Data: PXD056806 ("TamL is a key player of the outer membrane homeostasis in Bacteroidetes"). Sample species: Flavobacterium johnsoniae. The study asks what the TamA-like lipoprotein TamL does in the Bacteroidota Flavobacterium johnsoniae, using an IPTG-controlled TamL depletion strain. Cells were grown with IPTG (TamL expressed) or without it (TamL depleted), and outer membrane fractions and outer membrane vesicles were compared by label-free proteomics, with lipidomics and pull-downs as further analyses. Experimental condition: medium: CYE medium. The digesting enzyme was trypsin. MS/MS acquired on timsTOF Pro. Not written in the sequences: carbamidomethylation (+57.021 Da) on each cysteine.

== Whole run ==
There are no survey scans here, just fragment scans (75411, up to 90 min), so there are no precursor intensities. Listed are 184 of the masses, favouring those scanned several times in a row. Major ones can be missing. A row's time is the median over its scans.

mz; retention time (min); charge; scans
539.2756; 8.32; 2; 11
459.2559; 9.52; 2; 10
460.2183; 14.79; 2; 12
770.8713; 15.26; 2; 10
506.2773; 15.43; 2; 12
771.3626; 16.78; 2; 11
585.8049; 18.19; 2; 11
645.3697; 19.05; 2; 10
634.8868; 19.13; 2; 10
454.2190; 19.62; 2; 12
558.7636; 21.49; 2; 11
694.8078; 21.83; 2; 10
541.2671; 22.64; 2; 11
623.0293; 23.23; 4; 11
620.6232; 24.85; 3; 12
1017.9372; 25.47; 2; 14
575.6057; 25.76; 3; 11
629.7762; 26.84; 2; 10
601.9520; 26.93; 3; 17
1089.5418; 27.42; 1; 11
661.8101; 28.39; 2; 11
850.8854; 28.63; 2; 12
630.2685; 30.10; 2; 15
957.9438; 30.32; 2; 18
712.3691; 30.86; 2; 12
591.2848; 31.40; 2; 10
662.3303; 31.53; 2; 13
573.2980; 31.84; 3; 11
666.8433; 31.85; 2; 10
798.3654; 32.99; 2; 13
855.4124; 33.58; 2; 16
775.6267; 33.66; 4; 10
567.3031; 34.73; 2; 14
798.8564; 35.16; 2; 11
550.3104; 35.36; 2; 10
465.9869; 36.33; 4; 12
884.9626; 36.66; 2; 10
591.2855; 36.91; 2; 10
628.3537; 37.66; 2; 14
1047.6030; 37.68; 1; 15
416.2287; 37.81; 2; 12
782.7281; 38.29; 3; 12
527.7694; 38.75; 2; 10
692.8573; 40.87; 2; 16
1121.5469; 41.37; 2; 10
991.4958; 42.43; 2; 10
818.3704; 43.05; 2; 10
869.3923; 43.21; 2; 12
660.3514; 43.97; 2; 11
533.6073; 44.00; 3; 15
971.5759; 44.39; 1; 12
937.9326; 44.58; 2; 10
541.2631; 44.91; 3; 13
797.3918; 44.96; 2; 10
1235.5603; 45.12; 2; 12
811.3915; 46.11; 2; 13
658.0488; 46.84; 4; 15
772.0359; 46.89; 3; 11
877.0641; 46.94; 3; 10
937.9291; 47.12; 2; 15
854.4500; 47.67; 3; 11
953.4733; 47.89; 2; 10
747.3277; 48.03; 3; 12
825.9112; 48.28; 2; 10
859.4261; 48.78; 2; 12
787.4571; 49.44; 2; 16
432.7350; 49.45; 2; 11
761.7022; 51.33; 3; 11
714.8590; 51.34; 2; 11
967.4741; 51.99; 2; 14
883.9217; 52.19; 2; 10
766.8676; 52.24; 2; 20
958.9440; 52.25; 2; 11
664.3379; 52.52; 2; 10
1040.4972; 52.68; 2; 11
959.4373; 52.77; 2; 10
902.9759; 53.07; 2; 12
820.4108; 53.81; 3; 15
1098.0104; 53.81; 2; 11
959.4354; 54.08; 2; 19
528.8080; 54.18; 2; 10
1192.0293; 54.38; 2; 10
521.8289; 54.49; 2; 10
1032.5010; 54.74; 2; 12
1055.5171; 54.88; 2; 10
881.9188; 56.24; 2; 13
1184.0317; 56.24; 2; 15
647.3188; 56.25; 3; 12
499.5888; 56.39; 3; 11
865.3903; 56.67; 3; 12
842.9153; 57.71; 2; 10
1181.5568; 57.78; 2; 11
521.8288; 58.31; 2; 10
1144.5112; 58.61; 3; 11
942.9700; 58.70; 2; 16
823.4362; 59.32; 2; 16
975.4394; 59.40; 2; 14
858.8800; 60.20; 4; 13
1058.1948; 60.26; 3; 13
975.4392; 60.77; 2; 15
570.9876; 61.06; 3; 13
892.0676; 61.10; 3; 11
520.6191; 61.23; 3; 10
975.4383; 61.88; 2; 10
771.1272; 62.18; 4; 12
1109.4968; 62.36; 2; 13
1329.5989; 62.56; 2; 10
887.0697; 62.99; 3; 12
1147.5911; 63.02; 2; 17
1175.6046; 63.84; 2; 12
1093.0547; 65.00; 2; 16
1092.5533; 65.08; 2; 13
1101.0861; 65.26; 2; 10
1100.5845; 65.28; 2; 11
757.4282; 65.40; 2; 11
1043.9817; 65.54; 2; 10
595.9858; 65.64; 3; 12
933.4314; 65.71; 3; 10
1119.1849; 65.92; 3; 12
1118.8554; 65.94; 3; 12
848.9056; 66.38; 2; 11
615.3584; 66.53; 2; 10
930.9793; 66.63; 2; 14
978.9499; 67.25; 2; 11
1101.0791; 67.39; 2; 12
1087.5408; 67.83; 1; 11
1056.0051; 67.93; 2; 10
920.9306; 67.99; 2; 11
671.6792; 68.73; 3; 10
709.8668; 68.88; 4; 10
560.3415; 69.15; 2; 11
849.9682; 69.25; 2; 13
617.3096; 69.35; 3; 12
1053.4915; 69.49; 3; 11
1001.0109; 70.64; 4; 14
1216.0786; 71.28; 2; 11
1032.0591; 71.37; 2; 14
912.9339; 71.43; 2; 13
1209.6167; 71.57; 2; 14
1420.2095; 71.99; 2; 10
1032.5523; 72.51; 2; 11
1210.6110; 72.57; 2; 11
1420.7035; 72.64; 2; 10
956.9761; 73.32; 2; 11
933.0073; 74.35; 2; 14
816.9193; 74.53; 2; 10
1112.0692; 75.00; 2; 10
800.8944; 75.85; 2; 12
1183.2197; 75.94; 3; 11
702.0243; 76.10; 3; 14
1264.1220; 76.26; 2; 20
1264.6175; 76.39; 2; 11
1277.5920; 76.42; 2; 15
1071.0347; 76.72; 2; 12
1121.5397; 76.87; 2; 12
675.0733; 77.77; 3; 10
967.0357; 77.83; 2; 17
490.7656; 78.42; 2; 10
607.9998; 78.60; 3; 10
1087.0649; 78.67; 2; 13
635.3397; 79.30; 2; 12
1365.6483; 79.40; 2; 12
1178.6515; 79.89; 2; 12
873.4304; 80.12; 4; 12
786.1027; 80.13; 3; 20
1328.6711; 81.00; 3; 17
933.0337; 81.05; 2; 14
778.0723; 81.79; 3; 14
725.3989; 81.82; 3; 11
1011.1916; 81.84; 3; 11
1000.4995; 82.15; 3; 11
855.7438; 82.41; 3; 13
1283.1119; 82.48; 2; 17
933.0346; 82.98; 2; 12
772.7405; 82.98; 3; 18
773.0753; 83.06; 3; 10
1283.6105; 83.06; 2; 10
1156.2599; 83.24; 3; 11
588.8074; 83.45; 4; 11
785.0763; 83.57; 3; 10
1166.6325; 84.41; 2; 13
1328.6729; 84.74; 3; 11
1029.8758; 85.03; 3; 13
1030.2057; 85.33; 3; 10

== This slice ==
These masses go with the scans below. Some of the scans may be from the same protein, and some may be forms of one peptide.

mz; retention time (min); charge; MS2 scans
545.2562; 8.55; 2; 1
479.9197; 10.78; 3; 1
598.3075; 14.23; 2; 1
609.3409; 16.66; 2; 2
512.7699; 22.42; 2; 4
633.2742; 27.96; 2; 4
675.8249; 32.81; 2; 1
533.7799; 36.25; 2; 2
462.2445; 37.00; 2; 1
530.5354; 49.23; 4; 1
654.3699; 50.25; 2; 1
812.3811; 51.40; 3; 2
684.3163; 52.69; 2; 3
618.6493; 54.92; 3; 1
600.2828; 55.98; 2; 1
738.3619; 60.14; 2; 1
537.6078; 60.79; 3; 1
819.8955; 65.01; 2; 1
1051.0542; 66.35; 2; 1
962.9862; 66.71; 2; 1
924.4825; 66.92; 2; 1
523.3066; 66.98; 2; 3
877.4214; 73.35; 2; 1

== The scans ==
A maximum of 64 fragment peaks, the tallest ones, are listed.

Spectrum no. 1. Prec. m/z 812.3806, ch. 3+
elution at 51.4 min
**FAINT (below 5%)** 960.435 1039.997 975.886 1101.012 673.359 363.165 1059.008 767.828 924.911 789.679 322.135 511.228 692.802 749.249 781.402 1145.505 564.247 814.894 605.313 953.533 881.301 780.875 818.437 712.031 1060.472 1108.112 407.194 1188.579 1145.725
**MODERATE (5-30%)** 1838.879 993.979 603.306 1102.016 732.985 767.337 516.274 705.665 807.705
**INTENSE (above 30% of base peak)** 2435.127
Fragment assignments: {"b3": 322.135, "y5": 516.274, "y6": 603.306, "b11^2": 692.802, "y14^2": 780.875, "b16^2": 960.435, "y19^2": 1101.012, "y11": 1188.579, "y16": 1838.879, "parent": 2435.127}
Possible peptides:
1. AYSQFYDSERHFSLTSPNASK, probability 90%
Source protein: TonB-dependent receptor (Fjoh_0091, A5FNU5)

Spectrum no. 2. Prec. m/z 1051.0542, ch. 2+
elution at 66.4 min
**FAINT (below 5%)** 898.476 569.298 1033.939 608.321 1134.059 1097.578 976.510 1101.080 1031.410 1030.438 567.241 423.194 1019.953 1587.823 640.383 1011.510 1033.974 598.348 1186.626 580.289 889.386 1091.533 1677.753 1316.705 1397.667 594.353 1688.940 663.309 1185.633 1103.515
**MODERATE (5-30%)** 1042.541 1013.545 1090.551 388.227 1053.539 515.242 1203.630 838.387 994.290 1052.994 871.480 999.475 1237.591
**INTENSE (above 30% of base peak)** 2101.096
Fragment assignments: {"y3": 388.227, "b5": 515.242, "b9": 898.476, "y9": 976.510, "y19-18^2": 1013.545, "parent-17^2": 1042.541, "y10": 1090.551, "y11-18": 1185.633, "y11-17": 1186.626, "y11": 1203.630, "y12": 1316.705, "parent": 2101.096}
Possible peptides:
1. GNIETVNGLINTETGTVNVR, probability 90%
Source protein: Efflux transporter, RND family, MFP subunit (Fjoh_4132, A5FCD4)

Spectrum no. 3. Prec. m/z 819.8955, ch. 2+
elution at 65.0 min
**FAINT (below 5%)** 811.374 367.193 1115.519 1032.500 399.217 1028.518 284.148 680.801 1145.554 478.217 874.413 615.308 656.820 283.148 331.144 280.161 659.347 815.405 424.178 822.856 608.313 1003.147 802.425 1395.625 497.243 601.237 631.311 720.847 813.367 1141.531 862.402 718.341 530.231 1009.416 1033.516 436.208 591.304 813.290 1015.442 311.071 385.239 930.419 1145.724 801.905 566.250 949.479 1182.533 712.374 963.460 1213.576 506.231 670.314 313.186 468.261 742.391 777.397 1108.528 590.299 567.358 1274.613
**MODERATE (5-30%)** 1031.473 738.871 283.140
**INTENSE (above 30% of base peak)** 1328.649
Fragment assignments: {"a2": 283.148, "y3": 367.193, "b5-18": 590.299, "b5": 608.313, "y5": 615.308, "parent-17^2": 811.374, "y8": 930.419, "y9": 1031.473, "y11-18": 1213.576, "y12": 1328.649}
Possible peptides:
1. YFPSITSNNFTYGK, probability 90%
Source protein: TonB-dependent receptor (Fjoh_0091, A5FNU5)

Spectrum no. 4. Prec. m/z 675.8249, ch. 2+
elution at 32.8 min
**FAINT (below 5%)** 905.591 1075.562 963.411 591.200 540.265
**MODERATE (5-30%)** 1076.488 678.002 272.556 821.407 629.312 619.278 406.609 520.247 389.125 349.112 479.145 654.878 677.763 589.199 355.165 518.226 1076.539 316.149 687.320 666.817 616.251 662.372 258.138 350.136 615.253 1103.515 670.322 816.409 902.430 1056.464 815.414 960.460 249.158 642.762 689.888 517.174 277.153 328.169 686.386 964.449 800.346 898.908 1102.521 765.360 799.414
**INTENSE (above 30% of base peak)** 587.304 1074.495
Fragment assignments: no assignments
Possible peptides: not identified

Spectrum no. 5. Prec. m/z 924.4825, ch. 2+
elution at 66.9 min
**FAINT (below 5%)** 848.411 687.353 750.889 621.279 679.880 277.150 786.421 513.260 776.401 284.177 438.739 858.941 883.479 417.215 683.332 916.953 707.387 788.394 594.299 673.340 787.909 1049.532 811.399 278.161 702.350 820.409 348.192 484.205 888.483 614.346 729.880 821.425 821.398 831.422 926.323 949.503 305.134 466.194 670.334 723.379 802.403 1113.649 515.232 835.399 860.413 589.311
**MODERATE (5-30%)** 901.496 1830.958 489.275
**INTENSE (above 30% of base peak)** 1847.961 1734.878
Fragment assignments: no assignments
Possible peptides: unassigned

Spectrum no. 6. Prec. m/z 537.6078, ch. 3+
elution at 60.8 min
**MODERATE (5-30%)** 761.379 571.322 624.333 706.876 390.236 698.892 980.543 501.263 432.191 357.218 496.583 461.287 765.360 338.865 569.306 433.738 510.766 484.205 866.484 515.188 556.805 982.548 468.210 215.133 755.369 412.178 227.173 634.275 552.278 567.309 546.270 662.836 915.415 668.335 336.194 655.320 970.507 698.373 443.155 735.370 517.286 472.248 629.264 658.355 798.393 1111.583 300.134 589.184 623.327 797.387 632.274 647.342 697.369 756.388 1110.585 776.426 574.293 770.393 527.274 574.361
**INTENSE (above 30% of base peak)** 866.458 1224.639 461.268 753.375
Fragment assignments: {"y3": 390.236, "internal SVNM": 432.191, "y7^2": 433.738, "y4": 461.268, "b5-17": 484.205, "y5": 624.333, "b6": 632.274, "y6-18": 735.370, "y6": 753.375, "y13-18^2": 761.379, "y13^2": 770.393, "y7": 866.458, "y9": 1110.585, "y9 M+1": 1111.583, "y10": 1224.639}
Possible peptides:
1. AESVNMILEYADKK, probability 99%
Source protein: Ribosomal protein uS12 methylthiotransferase RimO (rimO, A5FA30)

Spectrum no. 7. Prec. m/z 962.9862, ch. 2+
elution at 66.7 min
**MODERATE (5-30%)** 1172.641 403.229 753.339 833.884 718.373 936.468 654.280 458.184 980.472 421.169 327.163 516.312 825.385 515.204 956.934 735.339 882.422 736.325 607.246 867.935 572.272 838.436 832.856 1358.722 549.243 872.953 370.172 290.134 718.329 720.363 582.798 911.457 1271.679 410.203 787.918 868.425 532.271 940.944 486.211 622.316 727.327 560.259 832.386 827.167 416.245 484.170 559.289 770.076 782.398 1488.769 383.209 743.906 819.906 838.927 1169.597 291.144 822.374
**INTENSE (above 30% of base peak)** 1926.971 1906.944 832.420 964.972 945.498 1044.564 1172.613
Fragment assignments: {"y3": 403.229, "b4-18": 421.169, "y4": 516.312, "b6": 654.280, "y6": 718.373, "b7-18": 735.339, "b7-17": 736.325, "y13^2": 743.906, "b7": 753.339, "y7": 832.420, "y16-17^2": 872.953, "y8": 945.498, "b9": 980.472, "y9": 1044.564, "y10": 1172.641, "y11": 1271.679, "y12": 1358.722}
Possible peptides:
1. YSTSQSVQVLNDSILDR, probability 99%
Source protein: TonB-dependent receptor (Fjoh_0091, A5FNU5)

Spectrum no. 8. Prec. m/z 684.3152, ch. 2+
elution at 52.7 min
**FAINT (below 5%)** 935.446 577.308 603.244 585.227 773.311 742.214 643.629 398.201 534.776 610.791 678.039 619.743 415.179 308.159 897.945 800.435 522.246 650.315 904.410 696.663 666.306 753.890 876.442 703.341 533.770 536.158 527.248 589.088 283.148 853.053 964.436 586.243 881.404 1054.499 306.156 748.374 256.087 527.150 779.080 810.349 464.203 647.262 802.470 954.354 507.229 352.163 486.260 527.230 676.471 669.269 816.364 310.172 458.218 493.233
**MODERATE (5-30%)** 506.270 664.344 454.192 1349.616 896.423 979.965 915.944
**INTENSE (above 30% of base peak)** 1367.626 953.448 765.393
Fragment assignments: {"b4": 415.179, "b5-18": 454.192, "y4": 506.270, "y10^2": 533.770, "y5": 577.308, "b6-18": 585.227, "b6": 603.244, "y12-18^2": 610.791, "y6": 664.344, "y7": 765.393, "b8-18": 773.311, "y8": 896.423, "y9-18": 935.446, "y9": 953.448, "parent": 1367.626}
Possible peptides:
1. EN[Deamidated]GLGMTSAPSFR, probability 98%
Source protein: TonB-dependent receptor (Fjoh_0091, A5FNU5)

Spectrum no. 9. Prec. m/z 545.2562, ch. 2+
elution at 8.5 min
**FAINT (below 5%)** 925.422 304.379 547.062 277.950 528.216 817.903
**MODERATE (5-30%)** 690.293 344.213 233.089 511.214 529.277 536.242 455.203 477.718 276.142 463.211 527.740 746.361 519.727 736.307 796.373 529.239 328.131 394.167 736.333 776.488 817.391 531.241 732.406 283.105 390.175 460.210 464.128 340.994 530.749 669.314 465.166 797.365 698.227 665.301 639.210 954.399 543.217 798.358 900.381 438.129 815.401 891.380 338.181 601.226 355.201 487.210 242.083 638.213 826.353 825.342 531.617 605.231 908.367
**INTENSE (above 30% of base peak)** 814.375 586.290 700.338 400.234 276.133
Fragment assignments: {"b2": 276.133, "b3": 390.175, "y4": 400.234, "y9-17^2": 463.211, "y5": 529.277, "parent-18^2": 536.242, "y6": 586.290, "b6": 690.293, "y7": 700.338, "y8-18": 796.373, "y8-17": 797.365, "y8": 814.375, "b8-18": 826.353, "y9-17": 925.422}
Possible peptides:
1. FQNNGEGPAR, probability 99%
Source protein: PKD domain-containing protein (SAMN05444388_101678, A0A1M5H2U2)

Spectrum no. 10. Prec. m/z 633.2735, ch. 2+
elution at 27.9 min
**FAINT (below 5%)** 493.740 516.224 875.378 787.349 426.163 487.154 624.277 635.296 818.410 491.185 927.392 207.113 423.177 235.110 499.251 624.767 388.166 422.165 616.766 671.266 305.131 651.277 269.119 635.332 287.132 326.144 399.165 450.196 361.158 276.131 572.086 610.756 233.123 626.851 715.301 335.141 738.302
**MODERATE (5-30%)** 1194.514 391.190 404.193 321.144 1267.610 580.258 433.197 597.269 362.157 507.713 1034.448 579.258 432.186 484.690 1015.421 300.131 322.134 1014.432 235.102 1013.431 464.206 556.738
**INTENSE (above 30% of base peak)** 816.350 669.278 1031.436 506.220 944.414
Relative to scan 1, the neutral mass is about 1169.59 Da lighter. Recurring here: scan 1's b3. Shifted by that mass, divided by the ion's charge: scan 1's y16 to 669.278 (y5 here), y19^2 to 516.224 (y8^2 here).
Fragment assignments: {"a2": 207.113, "b2": 235.110, "internal QF": 276.131, "y2-17": 287.132, "b3": 322.134, "y5-18^2": 326.144, "y5^2": 335.141, "y3": 391.190, "internal FYD": 426.163, "b4-18": 432.186, "b4": 450.196, "y4": 506.220, "y8-17^2": 507.713, "y8^2": 516.224, "b5-18": 579.258, "b5": 597.269, "parent-18^2": 624.277, "parent-17^2": 624.767, "y5-18": 651.277, "y5": 669.278, "y6": 816.350, "y7-17": 927.392, "y7": 944.414, "y8-18": 1013.431, "y8-17": 1014.432, "y8": 1031.436, "y9": 1194.514}
Possible peptides:
1. AYSQFYDSER, probability 99%
Source protein: TonB-dependent receptor (Fjoh_0091, A5FNU5)

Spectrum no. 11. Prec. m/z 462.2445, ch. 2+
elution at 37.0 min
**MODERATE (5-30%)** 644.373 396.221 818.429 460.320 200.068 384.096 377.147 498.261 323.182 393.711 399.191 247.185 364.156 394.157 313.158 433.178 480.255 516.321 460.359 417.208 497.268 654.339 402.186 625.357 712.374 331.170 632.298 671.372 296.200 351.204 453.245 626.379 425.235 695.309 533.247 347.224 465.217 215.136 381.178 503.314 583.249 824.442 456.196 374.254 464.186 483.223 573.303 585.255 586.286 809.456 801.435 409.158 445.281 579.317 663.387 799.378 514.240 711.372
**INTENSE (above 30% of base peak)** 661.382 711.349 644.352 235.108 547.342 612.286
Fragment assignments: {"a2": 235.108, "y3": 347.224, "b3": 377.147, "y7-17^2": 396.221, "parent-18^2": 453.245, "y4": 460.320, "b4": 464.186, "y5": 547.342, "y6-17": 644.352, "y6": 661.382}
Possible peptides:
1. DFNSITVK, probability 95%
Source protein: TonB-dependent receptor (Fjoh_0091, A5FNU5)

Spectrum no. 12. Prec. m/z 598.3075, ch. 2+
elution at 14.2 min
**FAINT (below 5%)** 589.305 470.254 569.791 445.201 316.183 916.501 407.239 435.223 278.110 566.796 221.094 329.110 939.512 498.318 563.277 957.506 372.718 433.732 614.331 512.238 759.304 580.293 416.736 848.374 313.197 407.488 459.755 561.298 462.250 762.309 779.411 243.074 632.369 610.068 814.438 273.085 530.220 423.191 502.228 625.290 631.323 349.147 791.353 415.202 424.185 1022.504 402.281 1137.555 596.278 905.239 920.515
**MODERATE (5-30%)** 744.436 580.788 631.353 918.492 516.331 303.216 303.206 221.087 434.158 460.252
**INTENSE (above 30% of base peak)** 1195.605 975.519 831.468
Fragment assignments: {"b2": 221.094, "b3": 278.110, "y2": 303.216, "y5^2": 316.183, "y6^2": 372.718, "y3": 402.281, "y7-18^2": 407.239, "y8^2": 459.755, "y4-18": 498.318, "y4": 516.331, "y10^2": 569.791, "parent-18^2": 589.305, "y5-17": 614.331, "y5": 631.353, "y6": 744.436, "y7-17": 814.438, "y7": 831.468, "y8": 918.492, "y9-18": 957.506, "y9": 975.519, "parent": 1195.605}
Possible peptides:
1. GYGSSIDNVKR, probability 99%
Source protein: TonB-dependent receptor (Fjoh_0091, A5FNU5)

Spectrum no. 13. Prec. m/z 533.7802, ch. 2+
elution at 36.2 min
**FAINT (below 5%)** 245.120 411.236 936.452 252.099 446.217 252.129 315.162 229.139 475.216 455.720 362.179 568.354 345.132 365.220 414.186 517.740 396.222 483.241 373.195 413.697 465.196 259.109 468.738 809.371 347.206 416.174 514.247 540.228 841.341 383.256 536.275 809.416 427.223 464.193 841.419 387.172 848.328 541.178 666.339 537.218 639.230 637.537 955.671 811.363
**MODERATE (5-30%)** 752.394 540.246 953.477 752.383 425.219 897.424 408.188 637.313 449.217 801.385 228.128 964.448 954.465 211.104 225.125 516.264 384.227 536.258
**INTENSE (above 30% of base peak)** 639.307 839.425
Fragment assignments: {"b2-17": 211.104, "y2-17": 245.120, "b3": 315.162, "y3-17": 408.188, "y3": 425.219, "internal VDYS": 465.196, "y4": 540.246, "y5": 639.307, "y6": 752.394, "y7": 839.425, "y8-17": 936.452, "y8": 953.477}
Possible peptides:
1. LNSIVDYSR, probability 99%
Source protein: TonB-dependent receptor (Fjoh_0091, A5FNU5)

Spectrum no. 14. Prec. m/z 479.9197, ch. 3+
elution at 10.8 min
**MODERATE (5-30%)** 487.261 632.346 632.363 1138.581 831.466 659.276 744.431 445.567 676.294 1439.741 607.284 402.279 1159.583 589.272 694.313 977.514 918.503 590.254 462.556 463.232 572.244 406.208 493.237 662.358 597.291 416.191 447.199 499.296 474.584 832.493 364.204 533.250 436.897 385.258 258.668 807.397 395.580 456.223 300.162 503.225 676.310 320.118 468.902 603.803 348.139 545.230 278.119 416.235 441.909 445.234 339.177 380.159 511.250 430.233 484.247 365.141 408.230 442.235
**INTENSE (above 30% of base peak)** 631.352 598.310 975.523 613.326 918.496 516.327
Relative to scan 12, the neutral mass is about 242.14 Da heavier. Recurring here: that scan's y3, y4, y5, y6, y7, y8 and y9. Moved by the same mass: that scan's b2 to 463.232 (b4 here).
Fragment assignments: {"y4^2": 258.668, "b3": 300.162, "y6-17^2": 364.204, "y3-17": 385.258, "y3": 402.279, "internal KGYG": 406.208, "y7^2": 416.235, "b4": 463.232, "y4-17": 499.296, "b5-17": 503.225, "y4": 516.327, "b6-18": 589.272, "b6-17": 590.254, "y11^2": 598.310, "b6": 607.284, "y5": 631.352, "y12^2": 662.358, "b7-18": 676.310, "b7": 694.313, "y6": 744.431, "b8": 807.397, "y7": 831.466, "y8": 918.503, "y9": 975.523, "y10": 1138.581}
Possible peptides:
1. NKGYGSSIDNVKR, probability 99%
Source protein: TonB-dependent receptor (Fjoh_0091, A5FNU5)

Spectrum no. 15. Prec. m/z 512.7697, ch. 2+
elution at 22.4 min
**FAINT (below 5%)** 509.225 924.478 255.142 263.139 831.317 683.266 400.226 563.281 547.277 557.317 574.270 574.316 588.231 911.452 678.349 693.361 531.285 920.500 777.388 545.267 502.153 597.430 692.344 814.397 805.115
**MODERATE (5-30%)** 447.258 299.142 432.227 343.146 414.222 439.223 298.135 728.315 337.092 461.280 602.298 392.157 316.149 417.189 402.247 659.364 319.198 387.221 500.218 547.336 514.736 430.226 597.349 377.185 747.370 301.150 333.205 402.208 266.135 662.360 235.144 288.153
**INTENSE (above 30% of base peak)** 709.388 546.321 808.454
Fragment assignments: {"internal VY-28": 235.144, "internal VY": 263.139, "a3": 288.153, "b3-18": 298.135, "internal VNS": 301.150, "b3": 316.149, "y4-17": 430.226, "y4": 447.258, "y5": 546.321, "y6": 709.388, "y7": 808.454}
Possible peptides:
1. DTVYVNSVK, probability 99%
Source protein: Lipid/polyisoprenoid-binding YceI-like domain-containing protein (SAMN05444388_101125, A0A1M5FVG6)

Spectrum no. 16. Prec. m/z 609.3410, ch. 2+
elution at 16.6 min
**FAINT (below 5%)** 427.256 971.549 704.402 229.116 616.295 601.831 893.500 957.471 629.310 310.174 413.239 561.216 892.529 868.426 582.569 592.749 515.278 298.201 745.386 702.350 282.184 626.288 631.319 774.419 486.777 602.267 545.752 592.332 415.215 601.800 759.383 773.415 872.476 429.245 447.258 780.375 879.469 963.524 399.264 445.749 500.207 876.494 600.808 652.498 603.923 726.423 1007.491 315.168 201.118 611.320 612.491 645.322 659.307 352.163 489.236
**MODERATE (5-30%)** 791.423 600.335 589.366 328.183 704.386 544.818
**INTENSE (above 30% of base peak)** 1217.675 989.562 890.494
Fragment assignments: {"b2": 229.116, "b3-18": 310.174, "internal SNL": 315.168, "b3": 328.183, "b4": 427.256, "y8^2": 445.749, "y9-17^2": 486.777, "y10^2": 544.818, "y5": 589.366, "parent-18^2": 600.335, "b6": 629.310, "y6": 704.386, "y7-18": 773.415, "y7": 791.423, "y8-18": 872.476, "y8": 890.494, "y9-18": 971.549, "y9": 989.562, "parent": 1217.675}
Possible peptides:
1. EVVVSDSNLKK, probability 99%
Source protein: TonB-dependent receptor (Fjoh_0091, A5FNU5)

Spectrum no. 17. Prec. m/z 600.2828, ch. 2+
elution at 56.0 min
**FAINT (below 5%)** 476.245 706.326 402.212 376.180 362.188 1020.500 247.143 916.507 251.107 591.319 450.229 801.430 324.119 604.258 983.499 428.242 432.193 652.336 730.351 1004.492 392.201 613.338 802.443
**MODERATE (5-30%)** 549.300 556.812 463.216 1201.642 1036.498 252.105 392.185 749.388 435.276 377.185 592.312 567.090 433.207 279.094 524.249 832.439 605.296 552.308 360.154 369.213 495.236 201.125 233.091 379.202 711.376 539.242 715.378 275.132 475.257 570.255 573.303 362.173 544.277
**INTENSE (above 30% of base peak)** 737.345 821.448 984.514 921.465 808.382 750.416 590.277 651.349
Fragment assignments: {"a2": 251.107, "b2": 279.094, "internal FDV": 362.173, "y3": 376.180, "b3": 392.185, "internal AFDV": 433.207, "b4": 463.216, "y4": 475.257, "y5": 590.277, "y6": 737.345, "y7": 808.382, "y8": 921.465, "y9": 1036.498}
Possible peptides:
1. YDLAFDVNDK, probability 99%
Source protein: TonB-dependent receptor (Fjoh_0091, A5FNU5)
Likely co-fragmented peptide: SKYAVTDLFR, 2+, precursor 600.32. Ions: b5 549.300, y5 651.349, y6 750.416, y7 821.448, y8 984.514

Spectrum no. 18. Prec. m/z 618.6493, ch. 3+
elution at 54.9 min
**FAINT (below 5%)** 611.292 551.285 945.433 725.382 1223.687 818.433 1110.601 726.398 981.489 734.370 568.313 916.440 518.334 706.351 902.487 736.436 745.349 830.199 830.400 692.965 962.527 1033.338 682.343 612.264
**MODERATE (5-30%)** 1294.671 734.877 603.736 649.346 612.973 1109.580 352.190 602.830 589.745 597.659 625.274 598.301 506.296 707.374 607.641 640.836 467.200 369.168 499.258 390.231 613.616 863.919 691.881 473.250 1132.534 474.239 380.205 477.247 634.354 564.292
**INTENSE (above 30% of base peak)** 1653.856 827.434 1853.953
Fragment assignments: {"y3": 390.231, "y4": 518.334, "y10-18^2": 602.830, "parent-17^3": 612.973, "y12-18^2": 725.382, "y12^2": 734.370, "b7": 745.349, "y14-18^2": 818.433, "y14^2": 827.434, "y9": 1109.580, "b10-18": 1132.534, "y14": 1653.856}
Possible peptides:
1. AESVNMILEYADKKDK, probability 90%
Source protein: Ribosomal protein uS12 methylthiotransferase RimO (rimO, A5FA30)

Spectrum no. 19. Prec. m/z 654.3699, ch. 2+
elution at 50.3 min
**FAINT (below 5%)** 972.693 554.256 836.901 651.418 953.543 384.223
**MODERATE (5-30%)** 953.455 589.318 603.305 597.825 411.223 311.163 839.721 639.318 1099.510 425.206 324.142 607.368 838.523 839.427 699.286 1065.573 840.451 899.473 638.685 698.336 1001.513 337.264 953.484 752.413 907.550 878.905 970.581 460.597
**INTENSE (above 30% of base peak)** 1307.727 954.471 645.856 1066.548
Fragment assignments: {"b3-18": 337.264, "y3": 425.206, "y10-17^2": 589.318, "y10^2": 597.825, "y5": 639.318, "parent-17^2": 645.856, "b6-18": 651.418, "y7": 839.427, "y8": 953.455, "y9": 1066.548, "parent": 1307.727}
Possible peptides:
1. IKLNSIVDYSR, probability 99%
Source protein: TonB-dependent receptor (Fjoh_0091, A5FNU5)

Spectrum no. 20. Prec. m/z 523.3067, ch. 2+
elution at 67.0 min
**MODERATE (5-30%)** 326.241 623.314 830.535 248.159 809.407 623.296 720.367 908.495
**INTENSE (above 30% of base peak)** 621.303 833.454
Fragment assignments: {"b3": 326.241, "y7": 720.367, "y8": 833.454}
Possible peptides:
1. IVIGFNVAGR, probability 60%
Source protein: Cobalt-zinc-cadmium resistance protein CzcA (SAMN05444388_12021, A0A1M5VV46), if the peptide is right

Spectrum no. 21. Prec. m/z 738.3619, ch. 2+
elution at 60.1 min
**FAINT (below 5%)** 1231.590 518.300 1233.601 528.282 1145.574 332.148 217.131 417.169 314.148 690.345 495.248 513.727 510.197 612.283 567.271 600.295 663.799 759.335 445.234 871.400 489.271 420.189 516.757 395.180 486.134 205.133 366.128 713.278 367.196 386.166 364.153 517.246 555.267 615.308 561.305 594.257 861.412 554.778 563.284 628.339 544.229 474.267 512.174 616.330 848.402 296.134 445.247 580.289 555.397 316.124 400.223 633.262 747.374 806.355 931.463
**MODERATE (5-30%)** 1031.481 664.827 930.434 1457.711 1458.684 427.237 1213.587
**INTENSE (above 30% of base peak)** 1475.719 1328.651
Against scan 3, this peptide measures about 163.07 Da lighter. Recurring here: scan 3's y3, y5, y8, y9 and y12. Moved by the same mass: that scan's b5 to 445.247 (b4 here).
Fragment assignments: {"a2": 217.131, "b3-18": 314.148, "internal SNN": 316.124, "y3": 367.196, "b4-18": 427.237, "b4": 445.247, "b5-18": 528.282, "y5": 615.308, "y12^2": 664.827, "b7": 747.374, "b8": 861.412, "y8": 930.434, "y9": 1031.481, "y11-18": 1213.587, "y11": 1231.590, "y12": 1328.651, "parent": 1475.719}
Possible peptides:
1. FPSITSNNFTYGK, probability 99%
Source protein: TonB-dependent receptor (Fjoh_0091, A5FNU5)

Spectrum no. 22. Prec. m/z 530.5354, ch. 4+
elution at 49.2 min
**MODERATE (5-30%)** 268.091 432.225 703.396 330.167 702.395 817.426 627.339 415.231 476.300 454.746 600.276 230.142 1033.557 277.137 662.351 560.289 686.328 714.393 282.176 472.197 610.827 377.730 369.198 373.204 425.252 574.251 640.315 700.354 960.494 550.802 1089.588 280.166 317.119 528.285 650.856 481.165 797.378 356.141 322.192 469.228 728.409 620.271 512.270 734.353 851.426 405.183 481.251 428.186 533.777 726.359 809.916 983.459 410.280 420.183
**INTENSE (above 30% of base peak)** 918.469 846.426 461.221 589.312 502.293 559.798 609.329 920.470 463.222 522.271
Fragment assignments: {"internal ITD": 330.167, "y4": 461.221, "y10^2": 559.798, "y5": 589.312, "y11^2": 609.329, "y12-18^2": 650.856, "b13-18^2": 700.354, "y6": 702.395, "b6": 714.393, "y7": 817.426, "y8": 918.469}
Possible peptides:
1. VKQFPNSTVSITDIKPCGK, probability 90%
Source protein: Lipid/polyisoprenoid-binding YceI-like domain-containing protein (SAMN05444388_101125, A0A1M5FVG6)

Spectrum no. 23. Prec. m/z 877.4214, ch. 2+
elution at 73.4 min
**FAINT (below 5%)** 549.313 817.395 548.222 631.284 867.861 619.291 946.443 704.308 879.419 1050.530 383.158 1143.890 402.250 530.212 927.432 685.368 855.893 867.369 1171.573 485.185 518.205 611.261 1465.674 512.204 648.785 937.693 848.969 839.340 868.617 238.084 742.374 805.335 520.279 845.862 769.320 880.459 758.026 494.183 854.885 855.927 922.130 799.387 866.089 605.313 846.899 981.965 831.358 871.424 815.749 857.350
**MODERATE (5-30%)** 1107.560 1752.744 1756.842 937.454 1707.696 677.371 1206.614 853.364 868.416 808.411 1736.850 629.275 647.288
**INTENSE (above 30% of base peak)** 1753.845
Fragment assignments: no assignments
Possible peptides: no peptide assigned
Several fragments fit a peptide of similar m/z: TNTTEVGLEMQFLNR, 2+, precursor 876.93. Ions: y4 549.313, y5 677.371, y6 808.411, y7 937.454, y9 1107.560

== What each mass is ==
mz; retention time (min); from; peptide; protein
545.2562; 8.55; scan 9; FQNNGEGPAR; PKD domain-containing protein (A0A1M5H2U2)
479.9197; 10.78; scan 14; NKGYGSSIDNVKR; TonB-dependent receptor (A5FNU5)
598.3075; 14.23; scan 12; GYGSSIDNVKR; TonB-dependent receptor (A5FNU5)
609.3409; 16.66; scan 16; EVVVSDSNLKK; TonB-dependent receptor (A5FNU5)
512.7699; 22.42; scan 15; DTVYVNSVK; Lipid/polyisoprenoid-binding YceI-like domain-containing protein (A0A1M5FVG6)
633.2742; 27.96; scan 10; AYSQFYDSER; TonB-dependent receptor (A5FNU5)
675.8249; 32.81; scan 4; unassigned; -
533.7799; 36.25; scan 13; LNSIVDYSR; TonB-dependent receptor (A5FNU5)
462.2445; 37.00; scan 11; DFNSITVK; TonB-dependent receptor (A5FNU5)
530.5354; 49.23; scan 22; VKQFPNSTVSITDIKPCGK; Lipid/polyisoprenoid-binding YceI-like domain-containing protein (A0A1M5FVG6)
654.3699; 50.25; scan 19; IKLNSIVDYSR; TonB-dependent receptor (A5FNU5)
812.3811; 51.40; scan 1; AYSQFYDSERHFSLTSPNASK; TonB-dependent receptor (A5FNU5)
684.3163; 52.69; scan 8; EN[Deamidated]GLGMTSAPSFR; TonB-dependent receptor (A5FNU5)
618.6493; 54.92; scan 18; AESVNMILEYADKKDK; rimO
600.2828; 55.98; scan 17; YDLAFDVNDK; TonB-dependent receptor (A5FNU5)
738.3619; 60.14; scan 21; FPSITSNNFTYGK; TonB-dependent receptor (A5FNU5)
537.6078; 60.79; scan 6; AESVNMILEYADKK; rimO
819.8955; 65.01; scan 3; YFPSITSNNFTYGK; TonB-dependent receptor (A5FNU5)
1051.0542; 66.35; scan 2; GNIETVNGLINTETGTVNVR; Efflux transporter, RND family, MFP subunit (A5FCD4)
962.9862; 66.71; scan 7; YSTSQSVQVLNDSILDR; TonB-dependent receptor (A5FNU5)
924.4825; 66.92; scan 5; unassigned; -
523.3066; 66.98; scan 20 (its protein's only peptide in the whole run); IVIGFNVAGR (uncertain); Cobalt-zinc-cadmium resistance protein CzcA (A0A1M5VV46), if the peptide is right (rests on one peptide)
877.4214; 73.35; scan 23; unassigned; -

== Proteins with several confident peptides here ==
- Scans 1, 3, 7, 8, 10, 11, 12, 13, 14, 16, 17, 19 and 21: 13 peptides of TonB-dependent receptor (Fjoh_0091, A5FNU5). These scans cover residues 17-44, 63-75, 108-115, 222-242, 278-291 and 299-332 of its 607 residues.
- Scans 6 and 18: 2 peptides of Ribosomal protein uS12 methylthiotransferase RimO (rimO, A5FA30). These scans cover residues 65-80 of its 437 residues.
- Scans 15 and 22: 2 peptides of Lipid/polyisoprenoid-binding YceI-like domain-containing protein (SAMN05444388_101125, A0A1M5FVG6). These scans cover residues 60-68 and 98-116 of its 183 residues.